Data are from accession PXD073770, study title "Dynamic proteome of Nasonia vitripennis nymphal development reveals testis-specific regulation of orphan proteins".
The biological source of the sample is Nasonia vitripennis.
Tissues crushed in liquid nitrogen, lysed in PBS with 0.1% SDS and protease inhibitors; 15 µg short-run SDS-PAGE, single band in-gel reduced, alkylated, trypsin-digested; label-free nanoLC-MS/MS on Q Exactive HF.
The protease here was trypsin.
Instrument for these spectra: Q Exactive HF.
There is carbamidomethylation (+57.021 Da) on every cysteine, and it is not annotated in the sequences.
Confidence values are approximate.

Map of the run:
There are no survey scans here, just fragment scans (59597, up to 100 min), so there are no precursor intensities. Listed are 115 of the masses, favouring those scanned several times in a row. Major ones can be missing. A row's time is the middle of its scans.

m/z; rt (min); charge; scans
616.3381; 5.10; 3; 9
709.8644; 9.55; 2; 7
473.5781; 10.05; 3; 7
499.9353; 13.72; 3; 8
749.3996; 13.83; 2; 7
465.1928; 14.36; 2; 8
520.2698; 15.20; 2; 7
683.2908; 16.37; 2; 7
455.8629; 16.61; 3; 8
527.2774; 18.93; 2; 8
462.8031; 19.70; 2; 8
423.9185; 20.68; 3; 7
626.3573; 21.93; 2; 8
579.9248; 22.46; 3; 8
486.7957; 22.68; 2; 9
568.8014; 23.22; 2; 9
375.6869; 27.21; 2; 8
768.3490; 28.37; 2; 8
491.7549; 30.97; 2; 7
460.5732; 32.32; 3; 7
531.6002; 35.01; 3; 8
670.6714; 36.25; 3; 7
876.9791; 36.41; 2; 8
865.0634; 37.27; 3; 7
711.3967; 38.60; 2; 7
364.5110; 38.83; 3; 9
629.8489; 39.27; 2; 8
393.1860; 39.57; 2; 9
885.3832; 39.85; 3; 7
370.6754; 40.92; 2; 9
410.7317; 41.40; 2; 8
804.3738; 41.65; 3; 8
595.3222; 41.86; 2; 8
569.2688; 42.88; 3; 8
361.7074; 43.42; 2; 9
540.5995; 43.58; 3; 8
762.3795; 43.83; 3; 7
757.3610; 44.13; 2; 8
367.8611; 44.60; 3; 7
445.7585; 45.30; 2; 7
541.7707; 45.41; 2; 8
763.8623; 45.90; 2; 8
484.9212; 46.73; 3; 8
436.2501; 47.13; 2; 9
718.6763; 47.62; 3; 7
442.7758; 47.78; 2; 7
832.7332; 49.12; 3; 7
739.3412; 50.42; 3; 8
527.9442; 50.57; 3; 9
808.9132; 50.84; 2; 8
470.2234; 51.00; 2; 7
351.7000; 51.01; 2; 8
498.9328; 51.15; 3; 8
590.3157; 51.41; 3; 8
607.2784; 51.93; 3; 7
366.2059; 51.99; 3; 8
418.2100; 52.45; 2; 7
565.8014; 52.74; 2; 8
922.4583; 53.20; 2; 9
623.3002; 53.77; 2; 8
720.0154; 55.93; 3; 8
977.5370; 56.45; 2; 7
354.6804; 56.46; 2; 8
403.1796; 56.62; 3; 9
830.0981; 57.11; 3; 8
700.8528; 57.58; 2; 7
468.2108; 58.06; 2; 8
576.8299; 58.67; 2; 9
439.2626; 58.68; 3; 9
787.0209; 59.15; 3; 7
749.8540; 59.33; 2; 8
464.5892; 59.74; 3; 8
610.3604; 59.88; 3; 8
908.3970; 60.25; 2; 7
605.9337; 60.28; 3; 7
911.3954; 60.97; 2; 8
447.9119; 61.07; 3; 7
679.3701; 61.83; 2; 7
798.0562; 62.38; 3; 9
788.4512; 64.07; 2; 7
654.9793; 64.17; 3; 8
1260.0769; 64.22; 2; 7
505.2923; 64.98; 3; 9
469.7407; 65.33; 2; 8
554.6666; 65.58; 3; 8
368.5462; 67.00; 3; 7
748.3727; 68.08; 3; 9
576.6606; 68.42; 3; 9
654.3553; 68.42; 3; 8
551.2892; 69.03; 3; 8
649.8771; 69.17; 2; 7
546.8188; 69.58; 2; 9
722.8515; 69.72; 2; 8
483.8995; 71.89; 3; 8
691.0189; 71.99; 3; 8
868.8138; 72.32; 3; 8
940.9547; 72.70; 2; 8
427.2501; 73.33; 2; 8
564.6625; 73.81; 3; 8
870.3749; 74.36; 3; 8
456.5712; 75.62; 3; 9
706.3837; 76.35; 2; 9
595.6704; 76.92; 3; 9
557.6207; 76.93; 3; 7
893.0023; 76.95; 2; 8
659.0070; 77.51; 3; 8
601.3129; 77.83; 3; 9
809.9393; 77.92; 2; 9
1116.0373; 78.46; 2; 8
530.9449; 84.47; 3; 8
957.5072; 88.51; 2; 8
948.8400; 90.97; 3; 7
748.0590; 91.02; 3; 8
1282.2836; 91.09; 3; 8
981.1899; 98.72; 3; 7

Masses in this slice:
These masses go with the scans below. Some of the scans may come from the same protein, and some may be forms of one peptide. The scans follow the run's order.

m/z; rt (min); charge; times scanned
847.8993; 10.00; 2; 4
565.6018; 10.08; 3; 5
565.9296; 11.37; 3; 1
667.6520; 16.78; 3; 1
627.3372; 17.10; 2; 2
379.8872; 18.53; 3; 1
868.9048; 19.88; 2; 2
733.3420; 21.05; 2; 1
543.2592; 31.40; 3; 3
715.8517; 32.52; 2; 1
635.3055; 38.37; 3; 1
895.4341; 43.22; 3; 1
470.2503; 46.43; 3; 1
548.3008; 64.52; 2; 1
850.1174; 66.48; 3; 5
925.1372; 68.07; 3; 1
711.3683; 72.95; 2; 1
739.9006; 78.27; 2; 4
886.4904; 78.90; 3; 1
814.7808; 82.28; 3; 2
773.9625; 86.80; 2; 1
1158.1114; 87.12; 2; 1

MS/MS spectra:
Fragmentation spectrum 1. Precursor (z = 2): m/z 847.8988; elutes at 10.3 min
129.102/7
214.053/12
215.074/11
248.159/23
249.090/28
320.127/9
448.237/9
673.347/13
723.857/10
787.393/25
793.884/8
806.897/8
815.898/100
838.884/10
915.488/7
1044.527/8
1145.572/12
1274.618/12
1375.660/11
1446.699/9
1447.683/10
Peptide call: TM(+15.99)ATETEKNGPAAETK
Estimated confidence: 0.99
From: Failed axon connections (A0A7M7HDJ2)
Assigned peaks: parent-CH4SO^2 815.898, b2 249.090, y8 787.393, y2 248.159, y7 673.347, y12 1274.618, y11 1145.572, y13 1375.660, parent-H2O^2 838.884, y14^2 723.857, b3 320.127, y4 448.237, y14 1446.699, y10 1044.527, y9 915.488, y1-H2O 129.102

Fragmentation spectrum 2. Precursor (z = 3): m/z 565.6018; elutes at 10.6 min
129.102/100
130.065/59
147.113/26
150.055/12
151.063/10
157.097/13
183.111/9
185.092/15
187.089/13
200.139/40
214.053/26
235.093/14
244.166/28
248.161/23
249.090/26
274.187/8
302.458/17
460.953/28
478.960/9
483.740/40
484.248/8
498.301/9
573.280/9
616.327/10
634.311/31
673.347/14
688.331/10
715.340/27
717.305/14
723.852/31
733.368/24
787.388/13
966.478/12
Same neutral mass as scan 1, at another charge and at about the same time. Shared peaks include that scan's b2, y2, y7, y8 and y14^2.
Peptide call: TM(+15.99)ATETEKNGPAAETK
Estimated confidence: 0.90
From: Failed axon connections (A0A7M7HDJ2)
Assigned peaks: y1-H2O 129.102, y14^2 723.852, y14-NH3^2 715.340, y1 147.113, b2 249.090, y2 248.161, b2-CH4SO 185.092, y7 673.347, y8 787.388, y6 616.327, y13^2 688.331

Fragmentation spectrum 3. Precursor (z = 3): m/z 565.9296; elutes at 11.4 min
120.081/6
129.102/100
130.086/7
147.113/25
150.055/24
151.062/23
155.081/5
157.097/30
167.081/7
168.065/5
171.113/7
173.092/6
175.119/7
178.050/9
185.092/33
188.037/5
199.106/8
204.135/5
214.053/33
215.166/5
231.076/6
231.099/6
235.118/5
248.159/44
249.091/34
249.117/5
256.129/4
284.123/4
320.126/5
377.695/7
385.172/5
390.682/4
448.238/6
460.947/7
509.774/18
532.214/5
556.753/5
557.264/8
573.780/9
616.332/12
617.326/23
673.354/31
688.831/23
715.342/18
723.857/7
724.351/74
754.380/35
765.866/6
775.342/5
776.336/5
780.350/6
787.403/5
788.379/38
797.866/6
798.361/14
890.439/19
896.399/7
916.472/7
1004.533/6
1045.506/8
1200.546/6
Against scan 2, the neutral mass is about 0.98 Da heavier. The peaks in common include that scan's b2, y1, y2, y6 and y7. Shifted by that mass, divided by the ion's charge: that scan's y8 to 788.379, y13^2 to 688.831, y14^2 to 724.351.
Peptide call: TM(+15.99)ATETEKN(+0.98)GPAAETK
Estimated confidence: 0.99
From: Failed axon connections (A0A7M7HDJ2)
Assigned peaks: y1-H2O 129.102, y14^2 724.351, y2 248.159, y8 788.379, b2 249.091, b2-CH4SO 185.092, y7 673.354, y1 147.113, y13^2 688.831, y14-H2O^2 715.342, y6 616.332, y11^2 573.780, y10 1045.506, y1-NH3 130.086, y9 916.472, y15^2 797.866, y4 448.238, y15-CH4SO^2 765.866, internal TE 231.099, internal AT 173.092, b2-H2O 231.076, b3 320.126, b15^2 775.342, b5-H2O 532.214, internal GP 155.081, b3-CH4SO 256.129

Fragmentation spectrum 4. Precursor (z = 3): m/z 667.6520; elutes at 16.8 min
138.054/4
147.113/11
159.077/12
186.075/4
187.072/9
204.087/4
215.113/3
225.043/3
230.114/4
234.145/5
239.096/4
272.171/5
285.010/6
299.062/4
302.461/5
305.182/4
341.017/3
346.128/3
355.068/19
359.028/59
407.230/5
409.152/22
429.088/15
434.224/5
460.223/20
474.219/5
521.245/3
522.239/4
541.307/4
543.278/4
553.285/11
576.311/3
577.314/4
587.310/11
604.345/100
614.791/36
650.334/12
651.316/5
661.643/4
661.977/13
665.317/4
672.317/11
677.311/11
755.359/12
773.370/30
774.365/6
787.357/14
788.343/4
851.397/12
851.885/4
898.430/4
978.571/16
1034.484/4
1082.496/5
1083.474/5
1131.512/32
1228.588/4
Peptide call: DALKDETPPDNKQDEASK
Estimated confidence: 0.99
From: Failed axon connections (A0A7M7HDJ2)
Assigned peaks: y11^2 614.791, y10 1131.512, b7 773.370, y8^2 460.223, y14^2 787.357, parent-NH3^3 661.977, a2 159.077, b7-H2O 755.359, y15^2 851.397, y6 677.311, y1 147.113, b6 672.317, b2 187.072, b10 1082.496, y4 434.224, y2 234.145, internal KDET 474.219, y3 305.182, y12^2 665.317, b5 543.278, parent-H2O^3 661.643, y9 1034.484, y11 1228.588, internal DET 346.128

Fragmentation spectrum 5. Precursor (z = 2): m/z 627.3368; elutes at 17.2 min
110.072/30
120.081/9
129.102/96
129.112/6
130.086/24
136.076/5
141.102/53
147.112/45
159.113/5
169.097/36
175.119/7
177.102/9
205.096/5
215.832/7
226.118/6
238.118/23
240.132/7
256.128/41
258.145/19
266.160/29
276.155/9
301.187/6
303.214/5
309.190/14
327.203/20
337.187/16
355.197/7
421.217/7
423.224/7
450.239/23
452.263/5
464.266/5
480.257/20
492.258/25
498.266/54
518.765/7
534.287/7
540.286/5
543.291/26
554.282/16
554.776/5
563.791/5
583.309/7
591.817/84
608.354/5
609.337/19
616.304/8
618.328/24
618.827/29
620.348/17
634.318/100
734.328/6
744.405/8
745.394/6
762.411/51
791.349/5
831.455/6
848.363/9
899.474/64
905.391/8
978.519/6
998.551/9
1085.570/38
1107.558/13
Peptide call: APSVHKPNFEK
Estimated confidence: 0.99
From: Failed axon connections (A0A7M7HDJ2)
Assigned peaks: y5 634.318, y1-H2O 129.102, y10^2 591.817, y7 899.474, a2 141.102, y6 762.411, y1 147.112, b3 256.128, y9 1085.570, b2 169.097, imm. H 110.072, internal HK 266.160, parent-NH3^2 618.827, y9^2 543.291, b5 492.258, y1-NH3 130.086, parent-H2O^2 618.328, b3-H2O 238.118, y7^2 450.239, a4 327.203, y2-H2O 258.145, b6 620.348, b10^2 554.282, b4-H2O 337.187, b10 1107.558, imm. F 120.081, y2 276.155, y8 998.551, y6-H2O 744.405, y5-H2O 616.304, internal PSVH 421.217, b4 355.197, y9-H2O^2 534.287, y10-NH3^2 583.309, y3 423.224, b9 978.519, b8 831.455, y6-NH3 745.394, internal SVHK 452.263
Looks chimeric with: GFGSGGGGGGGGGGGMK (2+, m/z 627.27): b2 205.096, y10 734.328, y11 791.349, y12 848.363, y13 905.391

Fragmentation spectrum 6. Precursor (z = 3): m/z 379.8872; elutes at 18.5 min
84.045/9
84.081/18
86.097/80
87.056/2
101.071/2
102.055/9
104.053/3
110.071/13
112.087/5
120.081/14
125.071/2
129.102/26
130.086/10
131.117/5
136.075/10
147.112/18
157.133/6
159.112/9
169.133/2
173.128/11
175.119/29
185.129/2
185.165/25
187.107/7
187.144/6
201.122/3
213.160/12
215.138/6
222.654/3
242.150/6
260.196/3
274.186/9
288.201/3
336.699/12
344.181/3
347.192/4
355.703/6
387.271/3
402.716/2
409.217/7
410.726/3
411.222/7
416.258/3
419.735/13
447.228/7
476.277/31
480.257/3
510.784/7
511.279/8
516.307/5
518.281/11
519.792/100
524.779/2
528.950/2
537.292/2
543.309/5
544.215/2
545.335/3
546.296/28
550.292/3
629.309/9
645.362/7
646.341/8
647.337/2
Peptide call: VSIQHELRR
Estimated confidence: 0.99
From: Proteasome activator complex subunit 4 (A0A7M7J081)
Assigned peaks: y8^2 519.792, imm. L/I 86.097, y7^2 476.277, y1 175.119, y6^2 419.735, imm. H 110.071, internal SI-CO 173.128, a2 159.112, imm. E 102.055, imm. E-H2O 84.045, y8-NH3^2 511.279, y8-H2O^2 510.784, b4-NH3 411.222, b2 187.107, y5^2 355.703, internal IQ 242.150, imm. R-NH3 112.087, y5-NH3^2 347.192, y6-H2O^2 410.726, internal SI 201.122, y3^2 222.654, imm. Q 101.071

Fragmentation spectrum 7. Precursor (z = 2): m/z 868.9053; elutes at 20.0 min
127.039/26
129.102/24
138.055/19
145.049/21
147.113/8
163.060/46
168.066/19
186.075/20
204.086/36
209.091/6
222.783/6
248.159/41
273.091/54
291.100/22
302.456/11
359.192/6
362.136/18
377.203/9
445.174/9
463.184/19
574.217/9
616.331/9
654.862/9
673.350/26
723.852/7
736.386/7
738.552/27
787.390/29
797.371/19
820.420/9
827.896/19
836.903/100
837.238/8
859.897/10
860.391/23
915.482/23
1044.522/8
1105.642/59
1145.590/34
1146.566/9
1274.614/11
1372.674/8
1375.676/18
Compared with scan 2, this peptide measures about 42.01 Da heavier. Recurring here: that scan's y1, y2, y6, y7, y8 and y14^2. Moved by the same mass: scan 2's b2 to 291.100.
Peptide call: (+42.01)-TM(+15.99)ATETEKNGPAAETK
Estimated confidence: 0.99
From: Failed axon connections (A0A7M7HDJ2)
Assigned peaks: parent-CH4SO^2 836.903, b2-H2O 273.091, y2 248.159, y11 1145.590, y8 787.390, y7 673.350, y1-H2O 129.102, y9 915.482, parent-NH3^2 860.391, b2 291.100, b4 463.184, y15^2 797.371, y13 1375.676, b3 362.136, y12 1274.614, parent-H2O^2 859.897, b4-H2O 445.174, b5-H2O 574.217, y6 616.331, y3 377.203, y1 147.113, y10 1044.522, y14^2 723.852, y3-H2O 359.192

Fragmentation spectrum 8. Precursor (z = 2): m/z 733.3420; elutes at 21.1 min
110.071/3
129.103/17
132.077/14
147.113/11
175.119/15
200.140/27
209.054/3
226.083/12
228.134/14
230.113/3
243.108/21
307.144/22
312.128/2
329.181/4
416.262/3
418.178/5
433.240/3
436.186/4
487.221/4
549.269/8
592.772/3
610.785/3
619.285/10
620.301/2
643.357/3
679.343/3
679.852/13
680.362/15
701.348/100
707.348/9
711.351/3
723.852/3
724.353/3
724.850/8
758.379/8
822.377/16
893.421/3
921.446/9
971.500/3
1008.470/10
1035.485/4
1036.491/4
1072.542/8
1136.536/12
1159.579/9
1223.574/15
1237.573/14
Peptide call: NQSTNVDM(+15.99)SNAIR
Estimated confidence: 0.99
From: Proteasome activator complex subunit 4 (A0A7M7J081)
Assigned peaks: b2 243.108, y7 822.377, y1 175.119, y11 1223.574, y10 1136.536, b2-NH3 226.083, y8 921.446, y6 707.348, y10-CH4SO 1072.542, y7-CH4SO 758.379, y9 iso1 1036.491, y9 1035.485, b3-H2O 312.128

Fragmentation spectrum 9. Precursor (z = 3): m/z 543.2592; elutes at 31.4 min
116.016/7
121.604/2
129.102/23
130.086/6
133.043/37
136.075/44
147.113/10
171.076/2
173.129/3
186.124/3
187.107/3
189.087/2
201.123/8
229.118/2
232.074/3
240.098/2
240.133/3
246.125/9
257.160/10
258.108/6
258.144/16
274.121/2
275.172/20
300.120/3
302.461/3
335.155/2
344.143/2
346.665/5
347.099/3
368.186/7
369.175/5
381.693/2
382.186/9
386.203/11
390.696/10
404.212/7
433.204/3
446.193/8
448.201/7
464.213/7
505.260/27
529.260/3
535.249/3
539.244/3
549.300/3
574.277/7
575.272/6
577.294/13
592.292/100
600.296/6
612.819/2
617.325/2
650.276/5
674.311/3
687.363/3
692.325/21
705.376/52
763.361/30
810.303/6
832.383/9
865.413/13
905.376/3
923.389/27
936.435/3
Peptide call: YGKDIDACLSTEQK
Estimated confidence: 0.99
From: Failed axon connections (A0A7M7HDJ2)
Assigned peaks: y5 592.292, y6 705.376, imm. Y 136.075, imm. C(cam) 133.043, b7 763.361, b8 923.389, y4 505.260, y1-H2O 129.102, b6 692.325, y2 275.172, y2-NH3 258.144, b5 577.294, y7 865.413, y3-H2O 386.203, y1 147.113, y2-H2O 257.160, internal CL-CO 246.125, b7^2 382.186, internal LS 201.123, y3 404.212, b4 464.213, y5-H2O 574.277, internal EQ 258.108, y1-NH3 130.086, y5-NH3 575.272, b6^2 346.665, a5 549.300, y7^2 433.204, internal GK 186.124, y6-H2O 687.363, b8-H2O 905.376, internal DAC 347.099, internal LS-CO 173.129, b6-H2O 674.311, y8 936.435, internal AC 232.074, internal ST 189.087, internal EQ-H2O 240.098, internal CL 274.121, internal ST-H2O 171.076, internal DI 229.118, internal DID 344.143

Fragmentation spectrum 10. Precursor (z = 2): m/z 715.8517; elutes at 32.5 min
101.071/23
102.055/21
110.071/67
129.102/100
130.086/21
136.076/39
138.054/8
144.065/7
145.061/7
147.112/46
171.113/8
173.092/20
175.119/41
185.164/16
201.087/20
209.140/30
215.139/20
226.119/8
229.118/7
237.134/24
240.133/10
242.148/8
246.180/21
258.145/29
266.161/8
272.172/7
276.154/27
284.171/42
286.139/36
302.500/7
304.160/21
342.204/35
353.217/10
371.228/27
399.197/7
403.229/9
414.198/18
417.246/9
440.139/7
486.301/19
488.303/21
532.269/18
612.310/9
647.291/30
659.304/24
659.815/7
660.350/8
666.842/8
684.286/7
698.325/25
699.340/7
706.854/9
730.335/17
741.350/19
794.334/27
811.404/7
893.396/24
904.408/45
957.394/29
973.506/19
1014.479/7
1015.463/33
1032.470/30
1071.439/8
Peptide call: LN(+0.98)GIQYENVDHK
Estimated confidence: 0.99
From: Failed axon connections (A0A7M7HDJ2)
Assigned peaks: y1-H2O 129.102, imm. H 110.071, y1 147.112, y7 904.408, y2 284.171, imm. Y 136.076, b3 286.139, b9-NH3 1015.463, y8 1032.470, a3 258.145, y11^2 659.304, imm. Q 101.071, imm. E 102.055, y1-NH3 130.086, y6 741.350, internal N(+0.98)GIQ 414.198, y5 612.310, y2-H2O 266.161, b2 229.118, b9-H2O 1014.479, y3 399.197

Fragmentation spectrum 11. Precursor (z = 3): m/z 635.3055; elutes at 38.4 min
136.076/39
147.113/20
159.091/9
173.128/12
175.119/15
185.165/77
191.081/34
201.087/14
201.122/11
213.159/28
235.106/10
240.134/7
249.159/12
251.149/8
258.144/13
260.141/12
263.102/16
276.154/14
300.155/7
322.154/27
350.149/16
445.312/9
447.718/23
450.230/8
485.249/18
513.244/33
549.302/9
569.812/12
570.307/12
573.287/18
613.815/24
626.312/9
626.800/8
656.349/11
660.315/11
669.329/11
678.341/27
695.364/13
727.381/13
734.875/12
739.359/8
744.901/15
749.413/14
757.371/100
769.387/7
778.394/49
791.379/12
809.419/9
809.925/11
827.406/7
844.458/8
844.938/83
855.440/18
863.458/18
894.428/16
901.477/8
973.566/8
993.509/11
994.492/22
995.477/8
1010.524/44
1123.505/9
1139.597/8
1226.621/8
Peptide call: unknown

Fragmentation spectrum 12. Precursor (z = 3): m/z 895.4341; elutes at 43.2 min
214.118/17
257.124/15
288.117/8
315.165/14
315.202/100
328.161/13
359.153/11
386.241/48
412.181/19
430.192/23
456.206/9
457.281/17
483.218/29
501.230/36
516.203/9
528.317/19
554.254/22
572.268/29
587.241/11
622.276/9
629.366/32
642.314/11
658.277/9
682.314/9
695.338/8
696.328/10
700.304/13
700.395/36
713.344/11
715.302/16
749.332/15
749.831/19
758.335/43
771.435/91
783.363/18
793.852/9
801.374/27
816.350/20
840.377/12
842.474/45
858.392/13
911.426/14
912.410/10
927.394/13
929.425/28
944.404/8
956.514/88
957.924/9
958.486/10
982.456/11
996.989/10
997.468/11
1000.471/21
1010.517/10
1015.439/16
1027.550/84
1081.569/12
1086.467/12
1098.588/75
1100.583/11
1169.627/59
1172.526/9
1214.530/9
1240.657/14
Peptide call: AAATDAAQTGAAGDASNAAAANAAATAAAPAK
Estimated confidence: 0.99
From: Failed axon connections (A0A7M7HDJ2)
Assigned peaks: y3 315.202, y9 771.435, y11 956.514, y12 1027.550, y13 1098.588, y14 1169.627, y4 386.241, y10 842.474, y8 700.395, b6 501.230, y7 629.366, b6-H2O 483.218, b7 572.268, b11 929.425, b9 801.374, b5 430.192, b7-H2O 554.254, b12 1000.471, y6 528.317, b5-H2O 412.181, b9-H2O 783.363, b3 214.118, y5 457.281, internal NAA 257.124, y15 1240.657, b11-H2O 911.426, b4 315.165, b10 858.392, internal NAAA 328.161, y13-NH3 1081.569, b10-H2O 840.377, b12-H2O 982.456, internal AATD 359.153, b11-NH3 912.410, y12-NH3 1010.517, b8-H2O 682.314, b14 1172.526, internal ATD 288.117

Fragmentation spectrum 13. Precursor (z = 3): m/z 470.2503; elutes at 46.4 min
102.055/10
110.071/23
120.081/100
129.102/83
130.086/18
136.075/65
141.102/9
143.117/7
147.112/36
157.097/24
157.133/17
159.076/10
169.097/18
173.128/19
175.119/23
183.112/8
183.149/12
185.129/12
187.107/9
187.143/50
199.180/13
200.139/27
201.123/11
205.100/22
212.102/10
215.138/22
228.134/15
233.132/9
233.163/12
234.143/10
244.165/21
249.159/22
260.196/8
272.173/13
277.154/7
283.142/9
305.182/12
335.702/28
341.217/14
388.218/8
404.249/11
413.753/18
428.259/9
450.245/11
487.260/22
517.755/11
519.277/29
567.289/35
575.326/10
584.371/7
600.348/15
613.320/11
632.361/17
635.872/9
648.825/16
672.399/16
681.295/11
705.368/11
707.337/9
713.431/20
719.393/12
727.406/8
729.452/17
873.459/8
Peptide call: IKDGEFSLDVASK
Estimated confidence: 0.99
From: Aminopeptidase (A0A7M7ITN2)
Assigned peaks: imm. F 120.081, y1-H2O 129.102, y1 147.112, y5 519.277, y1-NH3 130.086, y6 632.361, y7 719.393, y3 305.182, y10-H2O^2 517.755, y4 404.249, y2 234.143, imm. E 102.055
Looks chimeric with: NLIIPGGTR (2+, m/z 470.78): y1 175.119, b2 228.134, b3 341.217, y5 487.260, y6 600.348, y7 713.431

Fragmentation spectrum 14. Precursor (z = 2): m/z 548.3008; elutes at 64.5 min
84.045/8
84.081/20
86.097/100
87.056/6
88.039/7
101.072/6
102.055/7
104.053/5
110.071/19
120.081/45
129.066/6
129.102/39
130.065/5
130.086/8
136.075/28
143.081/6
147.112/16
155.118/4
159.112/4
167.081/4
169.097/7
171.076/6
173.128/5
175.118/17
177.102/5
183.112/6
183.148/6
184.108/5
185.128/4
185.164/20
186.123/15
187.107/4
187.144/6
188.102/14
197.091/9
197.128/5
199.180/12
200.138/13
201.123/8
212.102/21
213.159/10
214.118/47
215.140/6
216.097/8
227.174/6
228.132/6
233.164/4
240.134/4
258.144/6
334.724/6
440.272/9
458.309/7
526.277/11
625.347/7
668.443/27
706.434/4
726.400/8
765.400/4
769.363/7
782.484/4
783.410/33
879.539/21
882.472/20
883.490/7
Peptide call: VNVGTVGFFR
Estimated confidence: 0.99
From: Aminopeptidase (A0A7M7ITN2)
Assigned peaks: b2 214.118, imm. F 120.081, y7 783.410, y8 882.472, y1 175.118, a2 186.123, y4 526.277, b2-NH3 197.091, y6 726.400, y5 625.347, imm. N 87.056, internal VGT 258.144, internal VGT-H2O 240.134, y7-H2O 765.400
Looks chimeric with: NTPNPLGILR (2+, m/z 547.82): b2 216.097, y4 458.309, y6 668.443, y7 782.484, y8 879.539

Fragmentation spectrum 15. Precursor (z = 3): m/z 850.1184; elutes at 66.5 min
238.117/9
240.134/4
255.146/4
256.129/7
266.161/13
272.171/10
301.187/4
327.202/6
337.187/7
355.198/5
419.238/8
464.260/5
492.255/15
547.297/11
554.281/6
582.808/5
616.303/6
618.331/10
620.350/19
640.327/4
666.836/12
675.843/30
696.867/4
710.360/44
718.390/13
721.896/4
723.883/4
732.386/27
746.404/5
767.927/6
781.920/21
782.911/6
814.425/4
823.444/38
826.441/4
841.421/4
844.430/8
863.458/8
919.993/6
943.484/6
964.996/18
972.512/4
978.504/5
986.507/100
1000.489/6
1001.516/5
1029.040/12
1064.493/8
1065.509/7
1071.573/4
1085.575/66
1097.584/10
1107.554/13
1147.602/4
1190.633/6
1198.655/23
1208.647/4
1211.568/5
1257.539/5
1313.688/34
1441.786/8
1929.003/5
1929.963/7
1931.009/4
Compared with scan 5, the neutral mass is about 1294.67 Da heavier. Shared peaks include that scan's b3, b4, b5, b6, b9, b10 and b10^2. Moved by the same mass, divided by the ion's charge: scan 5's y1 to 1441.786 (y11 here), y5 to 1929.003 (y15 here), y7^2 to 1097.584 (y17^2 here), y9^2 to 1190.633 (y19^2 here).
Peptide call: APSVHKPNFEKDIVYLYQFPR
Estimated confidence: 0.99
From: Failed axon connections (A0A7M7HDJ2)
Assigned peaks: y7 986.507, y8 1085.575, y5 710.360, y6 823.444, y10 1313.688, b12^2 675.843, b13^2 732.386, y9 1198.655, b14^2 781.920, b6 620.350, y15^2 964.996, b5 492.255, internal HK 266.161, b10 1107.554, y16^2 1029.040, b12-H2O^2 666.836, y4 547.297, y17^2 1097.584, y2 272.171, b11^2 618.331, b3-H2O 238.117, y11 1441.786, parent-NH3^3 844.430, b15^2 863.458, y3 419.238, b4-H2O 337.187, b3 256.129, b10^2 554.281, b16^2 919.993, y19^2 1190.633, a4 327.202, internal PNFEK 616.303, b9 978.504, b17^2 1001.516, a5 464.260, y15 1929.003, b4 355.198, b8-NH3 814.425, y20^3 826.441, y2-NH3 255.146

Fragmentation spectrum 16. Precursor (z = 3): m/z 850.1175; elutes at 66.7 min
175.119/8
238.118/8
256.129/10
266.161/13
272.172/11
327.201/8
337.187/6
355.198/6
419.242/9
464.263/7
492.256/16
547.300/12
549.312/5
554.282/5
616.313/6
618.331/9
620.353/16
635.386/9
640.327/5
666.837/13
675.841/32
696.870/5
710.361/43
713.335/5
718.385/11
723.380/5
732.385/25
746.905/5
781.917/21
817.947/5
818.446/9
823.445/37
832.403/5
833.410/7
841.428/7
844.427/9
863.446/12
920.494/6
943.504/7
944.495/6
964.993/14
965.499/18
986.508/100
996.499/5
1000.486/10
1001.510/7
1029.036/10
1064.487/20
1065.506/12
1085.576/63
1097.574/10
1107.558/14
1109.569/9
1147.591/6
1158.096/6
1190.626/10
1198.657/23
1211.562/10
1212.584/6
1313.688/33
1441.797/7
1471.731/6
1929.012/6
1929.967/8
Same precursor as scan 15 and at about the same time. The peaks in common include scan 15's y8, y9, y10, y11, y15^2, y16^2, y17^2 and y19^2.
Peptide call: APSVHKPNFEKDIVYLYQFPR
Estimated confidence: 0.99
From: Failed axon connections (A0A7M7HDJ2)
Assigned peaks: y7 986.508, y8 1085.576, y5 710.361, y6 823.445, y10 1313.688, b12^2 675.841, b13^2 732.385, y9 1198.657, b14^2 781.917, y15^2 iso1 965.499, b6 620.353, b5 492.256, b10 1107.558, y15^2 964.993, internal HK 266.161, b12-H2O^2 666.837, y4 547.300, b15^2 863.446, y2 272.172, b3 256.129, y16^2 1029.036, y17^2 1097.574, y19^2 1190.626, b11^2 618.331, y3 419.242, y1 175.119, b3-H2O 238.118, a4 327.201, a5 464.263, y11 1441.797, b4-H2O 337.187, b4 355.198, b10^2 554.282, b13-H2O^2 723.380, internal PSVHK 549.312

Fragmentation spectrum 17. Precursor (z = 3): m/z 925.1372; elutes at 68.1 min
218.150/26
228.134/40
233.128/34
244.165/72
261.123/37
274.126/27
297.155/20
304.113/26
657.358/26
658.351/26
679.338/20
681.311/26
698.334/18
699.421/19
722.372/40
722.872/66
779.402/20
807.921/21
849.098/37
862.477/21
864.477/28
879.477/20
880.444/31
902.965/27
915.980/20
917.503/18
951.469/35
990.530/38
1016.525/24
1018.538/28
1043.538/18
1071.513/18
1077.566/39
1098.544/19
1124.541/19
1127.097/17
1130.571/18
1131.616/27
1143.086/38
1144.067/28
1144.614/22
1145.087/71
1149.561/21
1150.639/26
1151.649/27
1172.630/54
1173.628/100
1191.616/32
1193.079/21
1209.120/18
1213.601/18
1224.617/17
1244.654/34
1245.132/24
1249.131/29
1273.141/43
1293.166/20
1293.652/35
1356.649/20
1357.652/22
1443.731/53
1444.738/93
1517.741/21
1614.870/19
Peptide call: unknown

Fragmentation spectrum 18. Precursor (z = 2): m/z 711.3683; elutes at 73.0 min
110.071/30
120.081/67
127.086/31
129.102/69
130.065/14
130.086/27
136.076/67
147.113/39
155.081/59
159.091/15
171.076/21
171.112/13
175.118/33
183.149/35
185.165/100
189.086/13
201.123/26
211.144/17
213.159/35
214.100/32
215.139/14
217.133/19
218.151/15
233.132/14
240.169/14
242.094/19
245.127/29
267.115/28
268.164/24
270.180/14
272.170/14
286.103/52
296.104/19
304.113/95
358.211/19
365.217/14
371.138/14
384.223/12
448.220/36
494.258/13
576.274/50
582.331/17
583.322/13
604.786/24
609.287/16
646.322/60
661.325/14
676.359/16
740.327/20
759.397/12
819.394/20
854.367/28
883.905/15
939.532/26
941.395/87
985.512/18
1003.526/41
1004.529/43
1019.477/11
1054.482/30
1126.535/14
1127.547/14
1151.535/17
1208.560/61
Peptide call: VLGPLSNMDEFAK via the M+1 peak
Estimated confidence: 0.90
From: Neprilysin-2 (100115299, A0A7M7H5N6)
Assigned peaks: a2 185.165, y8 941.395, y1-H2O 129.102, imm. F 120.081, y11 1208.560, y10^2 576.274, y1 147.113, b2 213.159, y9 1054.482, y7 854.367, y1-NH3 130.086, y2-NH3 201.123, internal LGP 268.164, y11^2 604.786, y6 740.327, y10 1151.535, y5 609.287, y2 218.151, y12^2 661.325, b3 270.180, y3 365.217, y4 494.258

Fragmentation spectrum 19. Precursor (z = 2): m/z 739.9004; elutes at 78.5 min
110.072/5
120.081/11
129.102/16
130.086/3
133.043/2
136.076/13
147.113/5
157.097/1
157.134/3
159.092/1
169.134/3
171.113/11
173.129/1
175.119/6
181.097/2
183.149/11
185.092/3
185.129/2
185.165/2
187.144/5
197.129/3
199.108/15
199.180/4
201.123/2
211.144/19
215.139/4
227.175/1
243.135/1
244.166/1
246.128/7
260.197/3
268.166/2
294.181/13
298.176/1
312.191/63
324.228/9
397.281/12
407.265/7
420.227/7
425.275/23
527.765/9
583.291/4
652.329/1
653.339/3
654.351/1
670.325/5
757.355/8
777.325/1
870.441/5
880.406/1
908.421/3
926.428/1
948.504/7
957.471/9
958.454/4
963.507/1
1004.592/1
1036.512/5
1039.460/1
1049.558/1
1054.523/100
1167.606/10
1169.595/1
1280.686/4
Peptide call: TPLLPSLSSYCLK
Estimated confidence: 0.99
From: Failed axon connections (A0A7M7HDJ2)
Assigned peaks: y9 1054.523, b3 312.191, b4 425.275, internal PL 211.144, y1-H2O 129.102, b2 199.108, imm. Y 136.076, b3-H2O 294.181, a4 397.281, internal PL-CO 183.149, a2 171.113, y10 1167.606, internal PLL 324.228, y9^2 527.765, y8 957.471, y6 757.355, y3 420.227, b4-H2O 407.265, y5 670.325, y7 870.441, y9-H2O 1036.512, y1 147.113, y4 583.291, y11 1280.686, internal LL-CO 199.180, y2 260.197, y1-NH3 130.086, internal PS 185.092, b2-H2O 181.097, imm. C(cam) 133.043, internal SL 201.123, internal SL-CO 173.129, internal LL 227.175, internal PS-CO 157.097, internal LPS 298.176

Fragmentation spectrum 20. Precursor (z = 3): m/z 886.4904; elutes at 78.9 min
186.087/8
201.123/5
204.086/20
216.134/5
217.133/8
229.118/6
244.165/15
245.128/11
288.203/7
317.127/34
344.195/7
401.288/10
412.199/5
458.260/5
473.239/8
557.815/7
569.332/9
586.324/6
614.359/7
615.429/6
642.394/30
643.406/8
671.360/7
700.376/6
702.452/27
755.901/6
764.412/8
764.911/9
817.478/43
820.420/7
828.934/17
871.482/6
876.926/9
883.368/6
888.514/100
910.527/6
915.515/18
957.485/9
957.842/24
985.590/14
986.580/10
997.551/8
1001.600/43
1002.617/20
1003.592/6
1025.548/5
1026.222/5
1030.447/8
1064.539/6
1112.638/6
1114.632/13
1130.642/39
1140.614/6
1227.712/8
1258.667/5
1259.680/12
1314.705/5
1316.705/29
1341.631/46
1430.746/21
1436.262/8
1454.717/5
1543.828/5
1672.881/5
Peptide call: SKKGQLPFVELNGEEIADSTIILR
Estimated confidence: 0.99
From: Failed axon connections (A0A7M7HDJ2)
Assigned peaks: y8 888.514, y7 817.478, y9 1001.600, y10 1130.642, b6 642.394, y12 1316.705, y6 702.452, y13 1430.746, b15^2 828.934, b9 985.590, b10 1114.632, y11 1259.680, internal PF 245.128, y3 401.288, b14^2 iso1 764.911, b14^2 764.412, internal PFVE 473.239, b11 1227.712, internal PF-CO 217.133, internal GQ 186.087, b11^2 614.359, b10^2 557.815, b15-NH3^2 820.420, internal PFV 344.195, y2 288.203, y8-NH3 871.482, internal VE 229.118, y10-H2O 1112.638, internal PFVEL 586.324, b14-NH3^2 755.901, internal VE-CO 201.123, y14 1543.828, b2 216.134, y15 1672.881

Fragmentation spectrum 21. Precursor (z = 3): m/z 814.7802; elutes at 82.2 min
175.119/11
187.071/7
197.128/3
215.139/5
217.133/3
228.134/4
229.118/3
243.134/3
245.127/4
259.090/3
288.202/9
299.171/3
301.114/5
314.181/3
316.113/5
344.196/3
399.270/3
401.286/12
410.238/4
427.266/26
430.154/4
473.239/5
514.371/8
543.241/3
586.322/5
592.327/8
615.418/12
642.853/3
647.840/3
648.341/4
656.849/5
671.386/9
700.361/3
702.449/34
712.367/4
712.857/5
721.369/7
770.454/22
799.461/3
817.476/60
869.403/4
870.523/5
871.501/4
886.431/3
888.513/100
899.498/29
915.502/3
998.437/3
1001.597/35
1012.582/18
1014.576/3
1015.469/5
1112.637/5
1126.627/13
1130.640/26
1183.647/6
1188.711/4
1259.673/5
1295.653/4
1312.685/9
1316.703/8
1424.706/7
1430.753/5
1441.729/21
Against scan 20, the neutral mass is about 215.13 Da lighter. The peaks in common include scan 20's y6, y7, y8, y9, y10, y11, y12 and y13. Moved by the same mass, divided by the ion's charge: that scan's b6 to 427.266 (b4 here), b9 to 770.454 (b7 here), b10 to 899.498 (b8 here), b11 to 1012.582 (b9 here), b14^2 to 656.849 (b12^2 here).
Peptide call: KGQLPFVELNGEEIADSTIILR
Estimated confidence: 0.99
From: Failed axon connections (A0A7M7HDJ2)
Assigned peaks: y8 888.513, y7 817.476, y9 1001.597, y6 702.449, b8 899.498, y10 1130.640, b4 427.266, b7 770.454, b13 1441.729, b9 1012.582, b10 1126.627, y5 615.418, y3 401.286, y1 175.119, b6 671.386, y2 288.202, b12 1312.685, y12 1316.703, y4 514.371, b11^2 592.327, b13^2 721.369, internal GE 187.071, b13-NH3 1424.706, b11 1183.647, internal PFVE 473.239, b13-NH3^2 712.857, internal NGE 301.114, internal GEE 316.113, y13 1430.753, y10-H2O 1112.637, internal TI 215.139, y11 1259.673, internal PFVEL 586.322, b12^2 656.849, b13-H2O^2 712.367, b4-NH3 410.238, internal NGEE 430.154, b12-NH3 1295.653, internal PF 245.127, a8 871.501, internal LN 228.134, b12-H2O^2 iso1 648.341, internal GQL 299.171, internal PFV 344.196, internal TI-H2O 197.128, internal PFVELN 700.361, internal EE 259.090, y7-H2O 799.461, a4 399.270, b3 314.181, internal PF-CO 217.133, b12-H2O^2 647.840, internal VE 229.118, internal EL 243.134

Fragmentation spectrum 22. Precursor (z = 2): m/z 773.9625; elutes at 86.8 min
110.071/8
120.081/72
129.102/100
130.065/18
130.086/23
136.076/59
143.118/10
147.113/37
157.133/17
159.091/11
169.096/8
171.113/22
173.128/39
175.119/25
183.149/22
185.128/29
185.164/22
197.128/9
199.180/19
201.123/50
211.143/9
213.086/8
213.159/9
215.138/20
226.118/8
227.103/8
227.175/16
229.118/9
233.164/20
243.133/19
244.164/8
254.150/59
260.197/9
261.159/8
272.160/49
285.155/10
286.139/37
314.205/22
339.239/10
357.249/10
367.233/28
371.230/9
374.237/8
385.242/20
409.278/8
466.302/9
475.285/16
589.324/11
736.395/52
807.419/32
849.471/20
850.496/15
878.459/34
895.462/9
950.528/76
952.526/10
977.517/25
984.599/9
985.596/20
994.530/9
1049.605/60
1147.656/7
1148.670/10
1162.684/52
Peptide call: LASILVTIFNTNLK
Estimated confidence: 0.99
From: Proteasome activator complex subunit 4 (A0A7M7J081)
Assigned peaks: y1-H2O 129.102, y8 950.528, imm. F 120.081, y9 1049.605, b3-H2O 254.150, y6 736.395, y10 1162.684, internal SI 201.123, b3 272.160, internal SI-CO 173.128, y1 147.113, b2 185.128, b4-H2O 367.233, y1-NH3 130.086, internal LV-CO 185.164, internal SIL 314.205, internal IF-CO 233.164, y7 849.471, b4 385.242, internal TI 215.138, internal IL-CO 199.180, a2 157.133, y4 475.285, internal IL 227.175, y5 589.324, a4 357.249, y2 260.197, internal LV 213.159, internal TI-H2O 197.128, a3 244.164, y3 374.237, internal IF 261.159

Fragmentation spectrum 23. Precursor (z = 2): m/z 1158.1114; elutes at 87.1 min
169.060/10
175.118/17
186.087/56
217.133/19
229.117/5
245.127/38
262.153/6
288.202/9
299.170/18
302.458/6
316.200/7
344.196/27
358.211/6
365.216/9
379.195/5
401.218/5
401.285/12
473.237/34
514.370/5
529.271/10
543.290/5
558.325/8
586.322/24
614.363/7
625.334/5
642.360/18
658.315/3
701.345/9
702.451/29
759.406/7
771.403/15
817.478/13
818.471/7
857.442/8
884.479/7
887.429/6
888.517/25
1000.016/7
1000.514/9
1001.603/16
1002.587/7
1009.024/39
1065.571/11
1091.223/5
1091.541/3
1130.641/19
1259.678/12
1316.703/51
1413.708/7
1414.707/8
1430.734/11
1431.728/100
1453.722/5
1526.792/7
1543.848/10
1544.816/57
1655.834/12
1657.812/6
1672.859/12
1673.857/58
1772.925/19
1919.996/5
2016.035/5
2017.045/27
Relative to scan 21, this peptide measures about 127.11 Da lighter. Recurring here: that scan's y4, y6, y7, y8, y9, y10, y11 and y12.
Peptide call: GQLPFVELN(+0.98)GEEIADSTIILR
Estimated confidence: 0.99
From: Failed axon connections (A0A7M7HDJ2)
Assigned peaks: y13 1431.728, y15 1673.857, y14 1544.816, b2 186.087, y12 1316.703, y18^2 1009.024, internal PF 245.127, internal PFVE 473.237, y6 702.451, internal PFV 344.196, y18 2017.045, y8 888.517, internal PFVEL 586.322, y16 1772.925, y10 1130.641, internal PF-CO 217.133, b6 642.360, b3 299.170, y1 175.118, y9 1001.603, b7 771.403, y7 817.478, y15-H2O 1655.834, y11 1259.678, y3 401.285, y19^2 1065.571, b2-NH3 169.060, y2 288.202, internal PFVELN(+0.98) 701.345, y18-NH3^2 1000.514, y13-NH3 1414.707, y14-H2O 1526.792, a6 614.363, y18-H2O^2 1000.016, y13-H2O 1413.708, b8 884.479, internal LPF 358.211, b5 543.290, b4-NH3 379.195, b6-NH3 625.334, y4 514.370, y17 1919.996, internal VE 229.117

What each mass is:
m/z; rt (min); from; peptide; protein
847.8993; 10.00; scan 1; TM(+15.99)ATETEKNGPAAETK; Failed axon connections (A0A7M7HDJ2)
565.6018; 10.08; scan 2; TM(+15.99)ATETEKNGPAAETK; Failed axon connections (A0A7M7HDJ2)
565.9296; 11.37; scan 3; TM(+15.99)ATETEKN(+0.98)GPAAETK; Failed axon connections (A0A7M7HDJ2)
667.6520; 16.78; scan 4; DALKDETPPDNKQDEASK; Failed axon connections (A0A7M7HDJ2)
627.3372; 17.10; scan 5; APSVHKPNFEK; Failed axon connections (A0A7M7HDJ2)
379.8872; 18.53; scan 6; VSIQHELRR; Proteasome activator complex subunit 4 (A0A7M7J081)
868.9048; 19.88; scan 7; (+42.01)-TM(+15.99)ATETEKNGPAAETK; Failed axon connections (A0A7M7HDJ2)
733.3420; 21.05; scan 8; NQSTNVDM(+15.99)SNAIR; Proteasome activator complex subunit 4 (A0A7M7J081)
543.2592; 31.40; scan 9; YGKDIDACLSTEQK; Failed axon connections (A0A7M7HDJ2)
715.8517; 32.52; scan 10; LN(+0.98)GIQYENVDHK; Failed axon connections (A0A7M7HDJ2)
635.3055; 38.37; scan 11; unlabelled; -
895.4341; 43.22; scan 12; AAATDAAQTGAAGDASNAAAANAAATAAAPAK; Failed axon connections (A0A7M7HDJ2)
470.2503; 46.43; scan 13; IKDGEFSLDVASK; Aminopeptidase (A0A7M7ITN2)
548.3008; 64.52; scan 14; VNVGTVGFFR; Aminopeptidase (A0A7M7ITN2)
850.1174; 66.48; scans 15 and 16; APSVHKPNFEKDIVYLYQFPR; Failed axon connections (A0A7M7HDJ2)
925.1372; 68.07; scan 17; unlabelled; -
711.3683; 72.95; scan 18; VLGPLSNMDEFAK via the M+1 peak; Neprilysin-2 (A0A7M7H5N6)
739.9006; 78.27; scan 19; TPLLPSLSSYCLK; Failed axon connections (A0A7M7HDJ2)
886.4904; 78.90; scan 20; SKKGQLPFVELNGEEIADSTIILR; Failed axon connections (A0A7M7HDJ2)
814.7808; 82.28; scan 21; KGQLPFVELNGEEIADSTIILR; Failed axon connections (A0A7M7HDJ2)
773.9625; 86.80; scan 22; LASILVTIFNTNLK; Proteasome activator complex subunit 4 (A0A7M7J081)
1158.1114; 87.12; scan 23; GQLPFVELN(+0.98)GEEIADSTIILR; Failed axon connections (A0A7M7HDJ2)

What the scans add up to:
- Scans 1, 2, 3, 4, 5, 7, 9, 10, 12, 15, 16, 19, 20, 21 and 23: 11 peptides of Failed axon connections (A0A7M7HDJ2). These scans cover residues 2-17, 27-44, 65-130, 137-148, 153-176 and 182-195 of its 425 residues.
- Scans 6, 8 and 22: 3 peptides of Proteasome activator complex subunit 4 (A0A7M7J081). These scans cover residues 957-965, 1507-1520 and 1728-1740 of its 1829 residues.
- Scans 13 and 14: 2 peptides of Aminopeptidase (A0A7M7ITN2). These scans cover residues 245-257 and 553-562 of its 887 residues.